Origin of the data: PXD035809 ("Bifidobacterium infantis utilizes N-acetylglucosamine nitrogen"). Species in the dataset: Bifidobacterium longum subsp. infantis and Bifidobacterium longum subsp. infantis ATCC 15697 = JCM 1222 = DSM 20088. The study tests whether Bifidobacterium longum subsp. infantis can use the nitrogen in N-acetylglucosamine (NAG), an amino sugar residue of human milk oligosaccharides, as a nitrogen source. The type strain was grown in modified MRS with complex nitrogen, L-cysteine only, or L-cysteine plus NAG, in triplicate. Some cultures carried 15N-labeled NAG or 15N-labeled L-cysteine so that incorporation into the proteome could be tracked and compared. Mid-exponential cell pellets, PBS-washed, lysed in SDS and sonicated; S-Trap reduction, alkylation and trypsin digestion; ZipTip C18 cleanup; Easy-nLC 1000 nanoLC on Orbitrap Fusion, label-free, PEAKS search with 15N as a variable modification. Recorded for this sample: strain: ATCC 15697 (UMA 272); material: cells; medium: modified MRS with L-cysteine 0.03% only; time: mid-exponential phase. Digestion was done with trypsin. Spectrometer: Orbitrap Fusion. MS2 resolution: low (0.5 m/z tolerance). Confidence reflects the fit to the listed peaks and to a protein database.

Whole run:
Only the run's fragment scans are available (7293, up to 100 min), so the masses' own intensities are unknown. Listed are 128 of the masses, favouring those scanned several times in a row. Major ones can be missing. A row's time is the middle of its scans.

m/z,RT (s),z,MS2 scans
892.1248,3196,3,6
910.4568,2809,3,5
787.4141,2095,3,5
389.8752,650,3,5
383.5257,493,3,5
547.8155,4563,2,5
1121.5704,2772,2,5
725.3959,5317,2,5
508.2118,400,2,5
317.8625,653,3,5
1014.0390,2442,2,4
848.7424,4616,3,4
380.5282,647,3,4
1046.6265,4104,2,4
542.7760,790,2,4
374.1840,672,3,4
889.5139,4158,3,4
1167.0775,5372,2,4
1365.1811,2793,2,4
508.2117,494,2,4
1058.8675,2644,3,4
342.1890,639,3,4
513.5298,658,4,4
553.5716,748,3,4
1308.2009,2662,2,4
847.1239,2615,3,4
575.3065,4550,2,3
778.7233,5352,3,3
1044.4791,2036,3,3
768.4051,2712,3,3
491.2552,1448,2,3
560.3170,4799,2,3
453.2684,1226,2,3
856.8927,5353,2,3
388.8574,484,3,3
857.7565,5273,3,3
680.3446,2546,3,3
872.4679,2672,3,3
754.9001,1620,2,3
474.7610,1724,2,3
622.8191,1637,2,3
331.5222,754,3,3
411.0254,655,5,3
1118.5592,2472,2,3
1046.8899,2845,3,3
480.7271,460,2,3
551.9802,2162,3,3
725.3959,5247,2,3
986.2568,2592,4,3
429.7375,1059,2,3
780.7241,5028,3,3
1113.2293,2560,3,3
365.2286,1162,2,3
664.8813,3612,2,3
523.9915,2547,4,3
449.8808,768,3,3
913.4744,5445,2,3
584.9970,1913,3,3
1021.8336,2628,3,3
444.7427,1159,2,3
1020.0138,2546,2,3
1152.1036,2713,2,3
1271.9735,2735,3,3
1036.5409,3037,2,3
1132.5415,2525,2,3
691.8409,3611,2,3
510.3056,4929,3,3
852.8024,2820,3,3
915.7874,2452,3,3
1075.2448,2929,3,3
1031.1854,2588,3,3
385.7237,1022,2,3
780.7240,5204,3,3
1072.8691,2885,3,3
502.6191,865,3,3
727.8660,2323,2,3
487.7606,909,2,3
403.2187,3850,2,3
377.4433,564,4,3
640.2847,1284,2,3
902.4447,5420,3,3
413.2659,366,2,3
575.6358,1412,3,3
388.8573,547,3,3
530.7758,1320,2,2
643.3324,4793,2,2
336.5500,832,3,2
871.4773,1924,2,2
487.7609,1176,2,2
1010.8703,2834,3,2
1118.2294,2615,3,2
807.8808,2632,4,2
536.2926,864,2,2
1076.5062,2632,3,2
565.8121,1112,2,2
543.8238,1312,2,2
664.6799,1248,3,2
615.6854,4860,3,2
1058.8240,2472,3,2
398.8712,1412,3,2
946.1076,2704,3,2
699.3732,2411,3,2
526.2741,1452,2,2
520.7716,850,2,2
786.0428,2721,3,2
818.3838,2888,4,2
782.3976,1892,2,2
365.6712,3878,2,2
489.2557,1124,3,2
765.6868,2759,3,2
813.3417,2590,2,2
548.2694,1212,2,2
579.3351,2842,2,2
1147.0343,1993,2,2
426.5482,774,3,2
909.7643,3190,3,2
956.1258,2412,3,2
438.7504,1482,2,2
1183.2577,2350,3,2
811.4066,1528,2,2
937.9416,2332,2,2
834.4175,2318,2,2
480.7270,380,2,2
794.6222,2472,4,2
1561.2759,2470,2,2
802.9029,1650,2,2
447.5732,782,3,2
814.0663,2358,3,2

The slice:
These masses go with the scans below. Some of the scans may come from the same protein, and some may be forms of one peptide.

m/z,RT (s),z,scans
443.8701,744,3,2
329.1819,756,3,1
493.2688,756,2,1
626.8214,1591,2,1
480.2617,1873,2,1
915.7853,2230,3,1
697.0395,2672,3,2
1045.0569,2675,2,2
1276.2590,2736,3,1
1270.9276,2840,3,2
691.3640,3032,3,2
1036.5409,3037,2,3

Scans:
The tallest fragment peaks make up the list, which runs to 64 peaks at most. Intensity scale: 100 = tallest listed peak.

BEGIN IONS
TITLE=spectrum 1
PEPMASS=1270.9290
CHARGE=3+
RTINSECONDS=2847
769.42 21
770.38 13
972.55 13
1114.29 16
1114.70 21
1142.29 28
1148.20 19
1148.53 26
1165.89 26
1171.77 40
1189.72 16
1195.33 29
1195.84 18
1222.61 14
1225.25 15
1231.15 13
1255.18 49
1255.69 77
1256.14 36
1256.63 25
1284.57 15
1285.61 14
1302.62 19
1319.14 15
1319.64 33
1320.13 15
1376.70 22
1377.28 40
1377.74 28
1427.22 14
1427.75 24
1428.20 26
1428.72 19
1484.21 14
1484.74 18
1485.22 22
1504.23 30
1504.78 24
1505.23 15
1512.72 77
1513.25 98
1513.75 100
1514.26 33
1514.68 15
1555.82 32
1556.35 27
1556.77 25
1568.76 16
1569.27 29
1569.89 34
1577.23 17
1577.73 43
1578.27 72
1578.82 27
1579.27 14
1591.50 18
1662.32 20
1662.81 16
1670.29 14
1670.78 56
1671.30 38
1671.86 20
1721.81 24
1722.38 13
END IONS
Proposed peptide: DIAATWEGNTDQPGVEIAETISDTLMDAYMKPAEK (fairly high)
Protein: ATP synthase gamma chain (atpG, B7GTZ2)
Annotation: y13 at 1512.72 | y23^2+ at 1255.18 | y24^2+ at 1319.64 | y25^2+ at 1376.70 | y26^2+ at 1427.22 | y27^2+ at 1484.21 | y29^2+ at 1577.73 | y30^2+ at 1670.29 | b12 at 1302.62 | b15 at 1555.82 | b12-H2O at 1284.57 | b12-H2O 13C at 1285.61

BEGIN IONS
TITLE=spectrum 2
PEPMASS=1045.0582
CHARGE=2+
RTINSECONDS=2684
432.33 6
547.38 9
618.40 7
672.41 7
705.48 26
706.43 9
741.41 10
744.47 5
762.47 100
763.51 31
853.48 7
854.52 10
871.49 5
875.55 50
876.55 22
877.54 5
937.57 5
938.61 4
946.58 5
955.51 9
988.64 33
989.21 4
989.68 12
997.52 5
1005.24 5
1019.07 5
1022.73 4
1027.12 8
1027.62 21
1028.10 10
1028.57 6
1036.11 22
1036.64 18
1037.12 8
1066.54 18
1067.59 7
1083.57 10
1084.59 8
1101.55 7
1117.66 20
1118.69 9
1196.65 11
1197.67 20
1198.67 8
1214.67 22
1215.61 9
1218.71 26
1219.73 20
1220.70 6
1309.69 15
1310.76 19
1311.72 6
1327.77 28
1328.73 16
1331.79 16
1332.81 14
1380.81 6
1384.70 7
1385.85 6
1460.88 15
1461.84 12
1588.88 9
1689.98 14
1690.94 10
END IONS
Proposed peptide: QASITQELTEIIGSADALTK (high)
Protein: ATP synthase gamma chain (atpG, B7GTZ2)
Annotation: y4 at 432.33 | y5 at 547.38 | y6 at 618.40 | y7 at 705.48 | y8 at 762.47 | y9 at 875.55 | y10 at 988.64 | y11 at 1117.66 | y12 at 1218.71 | y13 at 1331.79 | y14 at 1460.88 | y15 at 1588.88 | y16 at 1689.98 | b8 at 871.49 | b10 at 1101.55 | b11 at 1214.67 | b12 at 1327.77 | b13 at 1384.70 | y8-H2O at 744.47 | b7-NH3 at 741.41 | b8-H2O at 853.48 | b8-NH3 at 854.52 | b9-NH3 at 955.51 | b10-H2O at 1083.57 | b11-H2O at 1196.65 | b11-NH3 at 1197.67 | b12-H2O at 1309.69 | b12-NH3 at 1310.76 | precursor-H2O^2+ at 1036.11 | y7 13C at 706.43 | y8 13C at 763.51 | y9 13C at 876.55 | y11 13C at 1118.69 | b11-NH3 13C at 1198.67 | b11 13C at 1215.61 | y12 13C at 1219.73 | b12-NH3 13C at 1311.72 | b12 13C at 1328.73 | y13 13C at 1332.81 | b13 13C at 1385.85 | y14 13C at 1461.84 | y16 13C at 1690.94

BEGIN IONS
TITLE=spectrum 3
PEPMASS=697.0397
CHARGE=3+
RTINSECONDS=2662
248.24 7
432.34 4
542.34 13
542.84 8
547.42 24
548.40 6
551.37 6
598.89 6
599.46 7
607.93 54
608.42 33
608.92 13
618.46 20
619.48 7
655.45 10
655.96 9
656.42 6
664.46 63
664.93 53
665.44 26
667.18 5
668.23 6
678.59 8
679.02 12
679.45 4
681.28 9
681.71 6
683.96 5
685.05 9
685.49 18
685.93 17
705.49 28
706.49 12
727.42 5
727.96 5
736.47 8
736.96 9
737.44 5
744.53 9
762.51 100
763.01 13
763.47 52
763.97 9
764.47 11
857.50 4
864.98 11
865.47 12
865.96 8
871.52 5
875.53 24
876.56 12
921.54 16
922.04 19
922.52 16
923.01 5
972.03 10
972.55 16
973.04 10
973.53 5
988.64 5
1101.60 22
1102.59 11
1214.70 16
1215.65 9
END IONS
The same neutral mass as scan 2, at another charge and at about the same time. Shared peaks include scan 2's b11, y4, y5, y6, y7, y8, y9 and y10.
Proposed peptide: QASITQELTEIIGSADALTK (high)
Protein: ATP synthase gamma chain (atpG, B7GTZ2)
Annotation: y2 at 248.24 | y4 at 432.34 | y5 at 547.42 | y6 at 618.46 | y7 at 705.49 | y8 at 762.51 | y9 at 875.53 | y10 at 988.64 | b8 at 871.52 | b9 at 972.55 | b10 at 1101.60 | b10^2+ at 551.37 | b11 at 1214.70 | b11^2+ at 607.93 | b12^2+ at 664.46 | b14^2+ at 736.47 | b17^2+ at 864.98 | b18^2+ at 921.54 | y8-H2O at 744.53 | y9-H2O at 857.50 | b10-H2O^2+ at 542.34 | b11-H2O^2+ at 598.89 | b12-H2O^2+ at 655.45 | b13-H2O^2+ at 683.96 | b14-H2O^2+ at 727.42 | b15-H2O^2+ at 763.01 | b19^2+ or y19-H2O^2+ at 972.03 | y5 13C at 548.40 | y6 13C at 619.48 | y7 13C at 706.49 | y9 13C at 876.56 | b10 13C at 1102.59 | b11 13C at 1215.65

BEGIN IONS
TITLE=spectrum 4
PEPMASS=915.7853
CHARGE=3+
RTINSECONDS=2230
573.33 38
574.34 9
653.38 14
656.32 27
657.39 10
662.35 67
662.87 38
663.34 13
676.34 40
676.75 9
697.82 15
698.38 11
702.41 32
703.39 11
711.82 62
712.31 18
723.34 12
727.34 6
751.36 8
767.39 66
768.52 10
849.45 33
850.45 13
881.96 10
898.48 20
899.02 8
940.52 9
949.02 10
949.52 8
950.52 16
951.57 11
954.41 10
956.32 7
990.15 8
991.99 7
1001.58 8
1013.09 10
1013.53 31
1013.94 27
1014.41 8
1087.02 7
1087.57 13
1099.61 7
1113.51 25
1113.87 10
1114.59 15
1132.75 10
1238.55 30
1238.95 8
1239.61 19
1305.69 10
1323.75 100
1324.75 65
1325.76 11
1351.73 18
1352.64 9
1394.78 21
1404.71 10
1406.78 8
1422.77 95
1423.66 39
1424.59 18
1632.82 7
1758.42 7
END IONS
Proposed peptide: VPSPDEAAPSTADIAPLYTFEPSLEK (fairly high)
Protein: ATP synthase gamma chain (atpG, B7GTZ2)
Annotation: y5 at 573.33 | y6 at 702.41 | y7 at 849.45 | y8 at 950.52 | y9 at 1113.51 | y11 at 1323.75 | y11^2+ at 662.35 | y12 at 1394.78 | y12^2+ at 697.82 | y18^2+ at 990.15 | b8 at 767.39 | b13 at 1238.55 | b14 at 1351.73 | b14^2+ at 676.34 | b15 at 1422.77 | b15^2+ at 711.82 | b17 at 1632.82 | b19^2+ at 949.02 | b21^2+ at 1087.02 | y11-H2O at 1305.69 | b15-H2O at 1404.71 | b16-H2O^2+ at 751.36 | b20-H2O^2+ at 1013.53 | y5 13C at 574.34 | y6 13C at 703.39 | b8 13C at 768.52 | y7 13C at 850.45 | y11 13C at 1324.75 | b14 13C at 1352.64 | b15 13C at 1423.66

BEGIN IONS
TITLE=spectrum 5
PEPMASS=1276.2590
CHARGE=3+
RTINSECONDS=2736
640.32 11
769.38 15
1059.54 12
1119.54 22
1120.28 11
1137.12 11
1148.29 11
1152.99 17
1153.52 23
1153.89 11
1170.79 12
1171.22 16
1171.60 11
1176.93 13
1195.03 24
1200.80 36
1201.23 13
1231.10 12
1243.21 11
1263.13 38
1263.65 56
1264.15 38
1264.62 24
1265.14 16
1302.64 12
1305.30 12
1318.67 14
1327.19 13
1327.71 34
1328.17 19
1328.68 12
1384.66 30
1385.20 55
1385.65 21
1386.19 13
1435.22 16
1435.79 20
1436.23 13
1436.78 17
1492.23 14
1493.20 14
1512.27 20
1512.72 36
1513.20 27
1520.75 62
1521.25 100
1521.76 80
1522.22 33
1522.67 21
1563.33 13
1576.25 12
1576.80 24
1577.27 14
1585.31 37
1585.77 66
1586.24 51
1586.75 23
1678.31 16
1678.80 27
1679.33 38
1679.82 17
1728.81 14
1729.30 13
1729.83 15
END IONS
Proposed peptide: DIAATWEGNTDQPGVEIAETISDTLM[Oxidation]DAYMKPAEK (low) or DIAATWEGNTDQPGVEIAETISDTLMDAYM[Oxidation]KPAEK (very low) or DIAATWEGNTDQP[Oxidation]GVEIAETISDTLMDAYMKPAEK (very low)
The peaks do not settle the modification site.
Protein: ATP synthase gamma chain (atpG, B7GTZ2)
Annotation for the first candidate: y23^2+ at 1263.13 | y24^2+ at 1327.19 | y25^2+ at 1384.66 | y26^2+ at 1435.22 | y27^2+ at 1492.23 | y28^2+ at 1520.75 | y29^2+ at 1585.31 | y30^2+ at 1678.31 | y31^3+ at 1152.99 | b10 at 1059.54 | b12 at 1302.64 | b6-H2O at 640.32 | b7-H2O at 769.38 | y15 or y31^2+ at 1728.81

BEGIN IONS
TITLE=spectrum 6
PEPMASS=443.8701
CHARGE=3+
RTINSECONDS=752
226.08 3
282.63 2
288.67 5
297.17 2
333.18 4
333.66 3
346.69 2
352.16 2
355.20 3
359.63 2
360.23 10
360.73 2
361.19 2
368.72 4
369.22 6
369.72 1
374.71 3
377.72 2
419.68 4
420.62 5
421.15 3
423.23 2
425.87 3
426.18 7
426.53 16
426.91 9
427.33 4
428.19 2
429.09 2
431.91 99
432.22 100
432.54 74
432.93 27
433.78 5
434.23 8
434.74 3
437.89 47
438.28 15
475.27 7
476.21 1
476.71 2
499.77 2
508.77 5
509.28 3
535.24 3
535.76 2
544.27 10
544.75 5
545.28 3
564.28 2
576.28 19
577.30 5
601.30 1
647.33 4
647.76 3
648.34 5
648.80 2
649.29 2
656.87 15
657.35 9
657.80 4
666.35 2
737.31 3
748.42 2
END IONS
Proposed peptide: QNAMHTATDNAR (high)
Protein: ATP synthase gamma chain (atpG, B7GTZ2)
Annotation: y3 at 360.23 | y4 at 475.27 | y5 at 576.28 | y6 at 647.33 | y7 at 748.42 | y7^2+ at 374.71 | y9^2+ at 508.77 | y10^2+ at 544.27 | b7^2+ at 377.72 | y8-H2O^2+ at 434.23 | b3-NH3 at 297.17 | precursor-H2O^3+ at 437.89 | y4 13C at 476.21 | y5 13C at 577.30

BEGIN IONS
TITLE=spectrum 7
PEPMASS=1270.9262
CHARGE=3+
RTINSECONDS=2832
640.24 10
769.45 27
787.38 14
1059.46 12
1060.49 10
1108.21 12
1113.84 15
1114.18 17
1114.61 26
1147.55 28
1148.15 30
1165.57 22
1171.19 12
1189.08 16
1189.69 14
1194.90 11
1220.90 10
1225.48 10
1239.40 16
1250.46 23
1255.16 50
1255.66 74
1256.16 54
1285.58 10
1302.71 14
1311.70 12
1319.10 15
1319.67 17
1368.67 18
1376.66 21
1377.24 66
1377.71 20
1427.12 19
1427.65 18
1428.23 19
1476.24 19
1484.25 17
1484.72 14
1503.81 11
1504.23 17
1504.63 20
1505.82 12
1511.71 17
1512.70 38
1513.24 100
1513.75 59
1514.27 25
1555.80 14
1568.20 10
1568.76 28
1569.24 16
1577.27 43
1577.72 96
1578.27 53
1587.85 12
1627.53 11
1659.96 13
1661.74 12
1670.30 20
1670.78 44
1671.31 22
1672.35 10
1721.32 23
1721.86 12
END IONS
Same precursor as scan 1 and at about the same time. Recurring here: that scan's b15, y13, y23^2+, y25^2+, y26^2+, y27^2+, y29^2+ and y30^2+.
Proposed peptide: DIAATWEGNTDQPGVEIAETISDTLMDAYMKPAEK (fairly high)
Protein: ATP synthase gamma chain (atpG, B7GTZ2)
Annotation: y13 at 1512.70 | y23^2+ at 1255.16 | y24^2+ at 1319.10 | y25^2+ at 1376.66 | y26^2+ at 1427.12 | y27^2+ at 1484.25 | y29^2+ at 1577.72 | y30^2+ at 1670.30 | y30^3+ at 1114.18 | b7 at 787.38 | b10 at 1059.46 | b12 at 1302.71 | b15 at 1555.80 | b6-H2O at 640.24 | b12-NH3 at 1285.58 | b10 13C at 1060.49

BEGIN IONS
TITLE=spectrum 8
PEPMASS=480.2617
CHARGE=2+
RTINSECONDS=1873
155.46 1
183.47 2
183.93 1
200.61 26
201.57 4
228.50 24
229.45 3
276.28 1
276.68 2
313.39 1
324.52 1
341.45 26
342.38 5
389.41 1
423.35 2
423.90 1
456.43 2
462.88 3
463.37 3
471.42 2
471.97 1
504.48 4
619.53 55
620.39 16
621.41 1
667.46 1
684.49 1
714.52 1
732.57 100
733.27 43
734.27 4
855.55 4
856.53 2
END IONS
Proposed peptide: NLIDDLTR (high)
Protein: ATP synthase gamma chain (atpG, B7GTZ2)
Annotation: y3 at 389.41 | y4 at 504.48 | y5 at 619.53 | y6 at 732.57 | y7^2+ at 423.35 | b2 at 228.50 | b3 at 341.45 | b4 at 456.43 | b6 at 684.49 | precursor-H2O^2+ at 471.42 | y5 13C at 620.39

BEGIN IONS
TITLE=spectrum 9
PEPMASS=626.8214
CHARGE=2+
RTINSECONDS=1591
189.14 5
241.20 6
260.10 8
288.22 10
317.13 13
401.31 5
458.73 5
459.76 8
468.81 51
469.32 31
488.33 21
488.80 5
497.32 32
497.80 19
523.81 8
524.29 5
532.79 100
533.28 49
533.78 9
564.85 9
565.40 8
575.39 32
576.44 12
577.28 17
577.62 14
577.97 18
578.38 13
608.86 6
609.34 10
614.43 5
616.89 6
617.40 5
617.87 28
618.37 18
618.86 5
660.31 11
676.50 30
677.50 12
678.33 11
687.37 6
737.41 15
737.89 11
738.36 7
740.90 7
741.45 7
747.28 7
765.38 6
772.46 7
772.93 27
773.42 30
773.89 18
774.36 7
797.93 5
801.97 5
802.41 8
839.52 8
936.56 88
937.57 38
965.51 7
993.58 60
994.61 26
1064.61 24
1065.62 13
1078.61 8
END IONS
Proposed peptide: GMAGPYTSSIIR (high)
Protein: ATP synthase gamma chain (atpG, B7GTZ2)
Annotation: y2 at 288.22 | y3 at 401.31 | y4 at 488.33 | y5 at 575.39 | y6 at 676.50 | y7 at 839.52 | y8 at 936.56 | y8^2+ at 468.81 | y9 at 993.58 | y9^2+ at 497.32 | y10 at 1064.61 | y10^2+ at 532.79 | b2 at 189.14 | b3 at 260.10 | b4 at 317.13 | b6 at 577.28 | b7 at 678.33 | b8 at 765.38 | b10 at 965.51 | b11 at 1078.61 | y8-H2O^2+ at 459.76 | y10-H2O^2+ at 523.81 | b7-H2O at 660.31 | b8-H2O at 747.28 | a8 at 737.41 | precursor-H2O^2+ at 617.87 | y5 13C at 576.44 | y6 13C at 677.50 | y8 13C at 937.57 | y9 13C at 994.61 | y10 13C at 1065.62

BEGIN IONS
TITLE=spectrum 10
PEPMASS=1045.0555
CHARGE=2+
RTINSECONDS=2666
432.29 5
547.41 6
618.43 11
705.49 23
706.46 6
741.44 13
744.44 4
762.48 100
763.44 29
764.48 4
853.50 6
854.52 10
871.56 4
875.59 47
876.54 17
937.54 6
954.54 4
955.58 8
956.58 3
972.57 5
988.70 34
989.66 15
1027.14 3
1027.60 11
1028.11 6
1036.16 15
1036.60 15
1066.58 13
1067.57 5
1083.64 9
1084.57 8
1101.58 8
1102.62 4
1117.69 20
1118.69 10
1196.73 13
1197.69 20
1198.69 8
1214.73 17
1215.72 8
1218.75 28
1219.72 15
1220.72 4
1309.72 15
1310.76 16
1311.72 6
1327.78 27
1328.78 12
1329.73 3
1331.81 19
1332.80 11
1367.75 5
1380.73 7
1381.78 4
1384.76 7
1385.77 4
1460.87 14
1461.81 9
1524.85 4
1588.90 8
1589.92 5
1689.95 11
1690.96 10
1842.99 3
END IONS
The same neutral mass as scan 3, at another charge and at about the same time. Recurring here: that scan's b11, y4, y5, y6, y7, y8, y9 and y10.
Proposed peptide: QASITQELTEIIGSADALTK (high)
Protein: ATP synthase gamma chain (atpG, B7GTZ2)
Annotation: y4 at 432.29 | y5 at 547.41 | y6 at 618.43 | y7 at 705.49 | y8 at 762.48 | y9 at 875.59 | y10 at 988.70 | y11 at 1117.69 | y12 at 1218.75 | y13 at 1331.81 | y14 at 1460.87 | y15 at 1588.90 | y16 at 1689.95 | b8 at 871.56 | b9 at 972.57 | b10 at 1101.58 | b11 at 1214.73 | b12 at 1327.78 | b13 at 1384.76 | y8-H2O at 744.44 | b7-NH3 at 741.44 | b8-H2O at 853.50 | b8-NH3 at 854.52 | b9-H2O at 954.54 | b9-NH3 at 955.58 | b10-H2O at 1083.64 | b11-H2O at 1196.73 | b11-NH3 at 1197.69 | b12-H2O at 1309.72 | b12-NH3 at 1310.76 | b13-NH3 at 1367.75 | b15-H2O at 1524.85 | precursor-H2O^2+ at 1036.16 | y7 13C at 706.46 | y8 13C at 763.44 | y9 13C at 876.54 | b9-NH3 13C at 956.58 | y10 13C at 989.66 | b10 13C at 1102.62 | y11 13C at 1118.69 | b11-NH3 13C at 1198.69 | b11 13C at 1215.72 | y12 13C at 1219.72 | b12-NH3 13C at 1311.72 | b12 13C at 1328.78 | y13 13C at 1332.80 | b13 13C at 1385.77 | y14 13C at 1461.81 | y15 13C at 1589.92 | y16 13C at 1690.96

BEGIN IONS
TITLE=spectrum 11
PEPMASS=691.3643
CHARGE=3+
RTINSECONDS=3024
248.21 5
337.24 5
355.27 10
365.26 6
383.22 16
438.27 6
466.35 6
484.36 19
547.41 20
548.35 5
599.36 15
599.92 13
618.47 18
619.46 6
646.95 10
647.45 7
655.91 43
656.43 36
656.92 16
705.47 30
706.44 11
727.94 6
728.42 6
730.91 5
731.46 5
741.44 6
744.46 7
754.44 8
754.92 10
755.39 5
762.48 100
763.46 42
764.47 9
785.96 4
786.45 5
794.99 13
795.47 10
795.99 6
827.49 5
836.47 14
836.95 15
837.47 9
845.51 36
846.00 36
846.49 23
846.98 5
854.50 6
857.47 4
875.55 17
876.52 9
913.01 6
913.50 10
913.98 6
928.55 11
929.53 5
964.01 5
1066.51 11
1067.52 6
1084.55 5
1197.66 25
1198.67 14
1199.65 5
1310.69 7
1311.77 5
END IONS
Compared with scan 10, the neutral mass is about 17.03 Da lighter. Shared peaks include that scan's y5, y6, y7, y8 and y9. Moved by the same mass: scan 10's b8 to 854.50, b10 to 1084.55, b11 to 1197.66, b12 to 1310.69.
Proposed peptide: [Gln->pyro-Glu]-QASITQELTEIIGSADALTK (high)
Protein: ATP synthase gamma chain (atpG, B7GTZ2)
Annotation: y2 at 248.21 | y5 at 547.41 | y6 at 618.47 | y7 at 705.47 | y8 at 762.48 | y9 at 875.55 | y9^2+ at 438.27 | y14^2+ at 730.91 | y15^2+ at 794.99 | y16^2+ at 845.51 | b4 at 383.22 | b5 at 484.36 | b7 at 741.44 | b8 at 854.50 | b10 at 1084.55 | b11 at 1197.66 | b11^2+ at 599.36 | b12 at 1310.69 | b12^2+ at 655.91 | b14^2+ at 727.94 | b18^2+ at 913.01 | y8-H2O at 744.46 | y9-H2O at 857.47 | y15-H2O^2+ at 785.96 | b4-H2O at 365.26 | b5-H2O at 466.35 | b8-H2O at 836.47 | b10-H2O at 1066.51 | b12-H2O^2+ at 646.95 | b15-H2O^2+ at 754.44 | a4 at 355.27 | y5 13C at 548.35 | y6 13C at 619.46 | y7 13C at 706.44 | y9 13C at 876.52 | b10-H2O 13C at 1067.52 | b11 13C at 1198.67 | b12 13C at 1311.77

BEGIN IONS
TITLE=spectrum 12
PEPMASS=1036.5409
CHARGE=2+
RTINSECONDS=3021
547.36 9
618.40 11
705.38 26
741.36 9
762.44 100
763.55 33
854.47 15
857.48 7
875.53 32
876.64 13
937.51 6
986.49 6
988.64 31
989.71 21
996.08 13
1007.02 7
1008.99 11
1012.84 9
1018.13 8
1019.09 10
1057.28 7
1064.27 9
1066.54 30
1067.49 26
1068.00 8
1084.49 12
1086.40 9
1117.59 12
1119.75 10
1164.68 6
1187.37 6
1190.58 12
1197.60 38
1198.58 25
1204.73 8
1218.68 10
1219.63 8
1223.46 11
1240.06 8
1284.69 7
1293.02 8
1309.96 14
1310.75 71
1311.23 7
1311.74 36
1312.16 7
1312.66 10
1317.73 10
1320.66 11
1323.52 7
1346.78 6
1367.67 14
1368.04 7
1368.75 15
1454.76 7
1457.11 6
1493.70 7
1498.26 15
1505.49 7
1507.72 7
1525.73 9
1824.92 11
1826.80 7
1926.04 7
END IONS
Same neutral mass as scan 11, in a different charge state and at about the same time. Recurring here: scan 11's b10, b11, b12, y5, y6, y7, y8 and y9.
Proposed peptide: [Gln->pyro-Glu]-QASITQELTEIIGSADALTK (high)
Protein: ATP synthase gamma chain (atpG, B7GTZ2)
Annotation: y5 at 547.36 | y6 at 618.40 | y7 at 705.38 | y8 at 762.44 | y9 at 875.53 | y10 at 988.64 | y11 at 1117.59 | y12 at 1218.68 | b7 at 741.36 | b8 at 854.47 | b10 at 1084.49 | b11 at 1197.60 | b12 at 1310.75 | b13 at 1367.67 | b14 at 1454.76 | b15 at 1525.73 | b18 at 1824.92 | b19 at 1926.04 | y9-H2O at 857.48 | b9-H2O at 937.51 | b10-H2O at 1066.54 | b15-H2O at 1507.72 | y8 13C at 763.55 | y9 13C at 876.64 | y10 13C at 989.71 | b11 13C at 1198.58 | y12 13C at 1219.63

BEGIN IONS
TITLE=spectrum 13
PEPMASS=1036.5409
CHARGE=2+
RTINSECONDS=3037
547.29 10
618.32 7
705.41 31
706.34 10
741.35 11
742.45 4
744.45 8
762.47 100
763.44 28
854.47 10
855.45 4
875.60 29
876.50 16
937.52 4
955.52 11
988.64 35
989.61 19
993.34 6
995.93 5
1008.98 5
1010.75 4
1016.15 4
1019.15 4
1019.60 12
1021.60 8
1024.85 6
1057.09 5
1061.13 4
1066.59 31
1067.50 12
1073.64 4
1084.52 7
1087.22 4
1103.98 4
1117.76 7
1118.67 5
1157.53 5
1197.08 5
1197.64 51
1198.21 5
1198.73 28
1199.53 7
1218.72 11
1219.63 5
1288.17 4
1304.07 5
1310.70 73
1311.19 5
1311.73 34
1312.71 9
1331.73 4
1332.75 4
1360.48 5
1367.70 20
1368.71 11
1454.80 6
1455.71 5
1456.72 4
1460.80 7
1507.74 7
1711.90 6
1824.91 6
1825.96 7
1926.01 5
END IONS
Same precursor as scan 12 and at about the same time. The peaks in common include that scan's y5, y6, y7, y8, y9, y10, y11 and y12.
Proposed peptide: [Gln->pyro-Glu]-QASITQELTEIIGSADALTK (high)
Protein: ATP synthase gamma chain (atpG, B7GTZ2)
Annotation: y5 at 547.29 | y6 at 618.32 | y7 at 705.41 | y8 at 762.47 | y9 at 875.60 | y10 at 988.64 | y11 at 1117.76 | y12 at 1218.72 | y13 at 1331.73 | y14 at 1460.80 | b7 at 741.35 | b8 at 854.47 | b9 at 955.52 | b10 at 1084.52 | b11 at 1197.64 | b12 at 1310.70 | b13 at 1367.70 | b14 at 1454.80 | b17 at 1711.90 | b18 at 1824.91 | b19 at 1926.01 | y8-H2O at 744.45 | b9-H2O at 937.52 | b10-H2O at 1066.59 | b15-H2O at 1507.74 | y7 13C at 706.34 | b7 13C at 742.45 | y8 13C at 763.44 | b8 13C at 855.45 | y9 13C at 876.50 | y10 13C at 989.61 | y11 13C at 1118.67 | y12 13C at 1219.63 | y13 13C at 1332.75 | b13 13C at 1368.71 | b14 13C at 1455.71 | b18 13C at 1825.96

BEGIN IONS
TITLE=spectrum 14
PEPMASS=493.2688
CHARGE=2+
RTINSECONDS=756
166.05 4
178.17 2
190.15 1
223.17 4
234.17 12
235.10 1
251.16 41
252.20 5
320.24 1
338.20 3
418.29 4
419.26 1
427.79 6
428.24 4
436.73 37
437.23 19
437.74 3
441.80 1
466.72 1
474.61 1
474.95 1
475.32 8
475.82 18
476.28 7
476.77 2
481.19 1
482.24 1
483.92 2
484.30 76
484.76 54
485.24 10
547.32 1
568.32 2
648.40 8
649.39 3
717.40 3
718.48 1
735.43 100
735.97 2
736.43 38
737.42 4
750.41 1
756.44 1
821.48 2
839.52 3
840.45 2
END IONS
Proposed peptide: IHSTESLAK (high)
Protein: ATP synthase gamma chain (atpG, B7GTZ2)
Annotation: y4 at 418.29 | y6 at 648.40 | y7 at 735.43 | y8^2+ at 436.73 | b2 at 251.16 | b3 at 338.20 | b5 at 568.32 | b8 at 839.52 | y7-H2O at 717.40 | y8-H2O^2+ at 427.79 | b2-NH3 at 234.17 | a2 at 223.17 | precursor-H2O^2+ at 484.30 | y4 13C at 419.26 | y6 13C at 649.39 | b8 13C at 840.45

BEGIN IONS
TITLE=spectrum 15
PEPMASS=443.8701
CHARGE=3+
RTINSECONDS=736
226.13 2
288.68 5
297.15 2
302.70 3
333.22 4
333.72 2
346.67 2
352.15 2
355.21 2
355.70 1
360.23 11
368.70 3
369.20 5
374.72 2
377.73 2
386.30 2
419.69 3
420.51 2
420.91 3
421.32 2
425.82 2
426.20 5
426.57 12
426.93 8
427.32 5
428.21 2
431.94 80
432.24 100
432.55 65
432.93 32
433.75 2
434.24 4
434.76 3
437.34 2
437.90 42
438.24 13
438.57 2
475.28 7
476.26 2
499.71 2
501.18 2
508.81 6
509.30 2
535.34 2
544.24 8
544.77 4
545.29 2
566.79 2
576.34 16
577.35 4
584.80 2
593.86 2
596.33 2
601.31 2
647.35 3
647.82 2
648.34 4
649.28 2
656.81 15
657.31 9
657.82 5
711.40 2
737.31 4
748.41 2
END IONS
The same precursor as scan 6 and at about the same time. Shared peaks include that scan's b7^2+, y3, y4, y5, y6, y7^2+, y9^2+ and y10^2+.
Proposed peptide: QNAMHTATDNAR (high)
Protein: ATP synthase gamma chain (atpG, B7GTZ2)
Annotation: y3 at 360.23 | y4 at 475.28 | y5 at 576.34 | y6 at 647.35 | y7^2+ at 374.72 | y9^2+ at 508.81 | y10^2+ at 544.24 | b7^2+ at 377.73 | b2-NH3 at 226.13 | precursor-H2O^3+ at 437.90 | y4 13C at 476.26 | y5 13C at 577.35

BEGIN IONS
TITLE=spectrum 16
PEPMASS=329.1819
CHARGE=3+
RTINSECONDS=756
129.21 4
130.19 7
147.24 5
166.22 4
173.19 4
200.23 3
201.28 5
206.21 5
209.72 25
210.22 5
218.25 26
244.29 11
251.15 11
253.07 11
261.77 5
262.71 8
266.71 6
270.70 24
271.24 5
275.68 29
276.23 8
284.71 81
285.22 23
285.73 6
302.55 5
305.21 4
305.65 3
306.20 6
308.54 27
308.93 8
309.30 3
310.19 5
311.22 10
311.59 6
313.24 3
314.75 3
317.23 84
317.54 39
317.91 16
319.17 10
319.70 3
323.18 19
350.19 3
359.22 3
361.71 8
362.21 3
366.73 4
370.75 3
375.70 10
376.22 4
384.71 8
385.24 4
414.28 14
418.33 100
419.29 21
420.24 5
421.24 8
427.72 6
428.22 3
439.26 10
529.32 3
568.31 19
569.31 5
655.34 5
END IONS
Same neutral mass as scan 14, at another charge and at about the same time. Shared peaks include that scan's b2, b5 and y4.
Proposed peptide: IHSTESLAK (high)
Protein: ATP synthase gamma chain (atpG, B7GTZ2)
Annotation: y1 at 147.24 | y2 at 218.25 | y4 at 418.33 | y4^2+ at 209.72 | b2 at 251.15 | b4 at 439.26 | b5 at 568.31 | b5^2+ at 284.71 | b6 at 655.34 | b7^2+ at 384.71 | y3-H2O at 313.24 | b5-H2O^2+ at 275.68 | b6-H2O^2+ at 319.17 | b7-H2O^2+ at 375.70 | a3 at 310.19 | precursor-H2O^3+ at 323.18 | y4 13C at 419.29 | b5 13C at 569.31

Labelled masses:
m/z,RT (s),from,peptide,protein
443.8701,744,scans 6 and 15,QNAMHTATDNAR,atpG
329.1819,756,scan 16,IHSTESLAK,atpG
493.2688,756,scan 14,IHSTESLAK,atpG
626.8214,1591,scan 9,GMAGPYTSSIIR,atpG
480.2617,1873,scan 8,NLIDDLTR,atpG
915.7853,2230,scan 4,VPSPDEAAPSTADIAPLYTFEPSLEK,atpG
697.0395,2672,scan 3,QASITQELTEIIGSADALTK,atpG
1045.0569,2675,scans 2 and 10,QASITQELTEIIGSADALTK,atpG
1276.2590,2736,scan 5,DIAATWEGNTDQPGVEIAETISDTLM[Oxidation]DAYMKPAEK (site uncertain),atpG
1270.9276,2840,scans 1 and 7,DIAATWEGNTDQPGVEIAETISDTLMDAYMKPAEK,atpG
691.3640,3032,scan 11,[Gln->pyro-Glu]-QASITQELTEIIGSADALTK,atpG
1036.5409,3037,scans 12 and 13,[Gln->pyro-Glu]-QASITQELTEIIGSADALTK,atpG

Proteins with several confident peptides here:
- Scans 1, 2, 3, 4, 5, 6, 7, 8, 9, 10, 11, 12, 13, 14, 15 and 16: 7 peptides of ATP synthase gamma chain (atpG, B7GTZ2). These scans cover residues 11-19, 86-97, 132-166, 204-229, 259-278 and 285-304 of its 307 residues.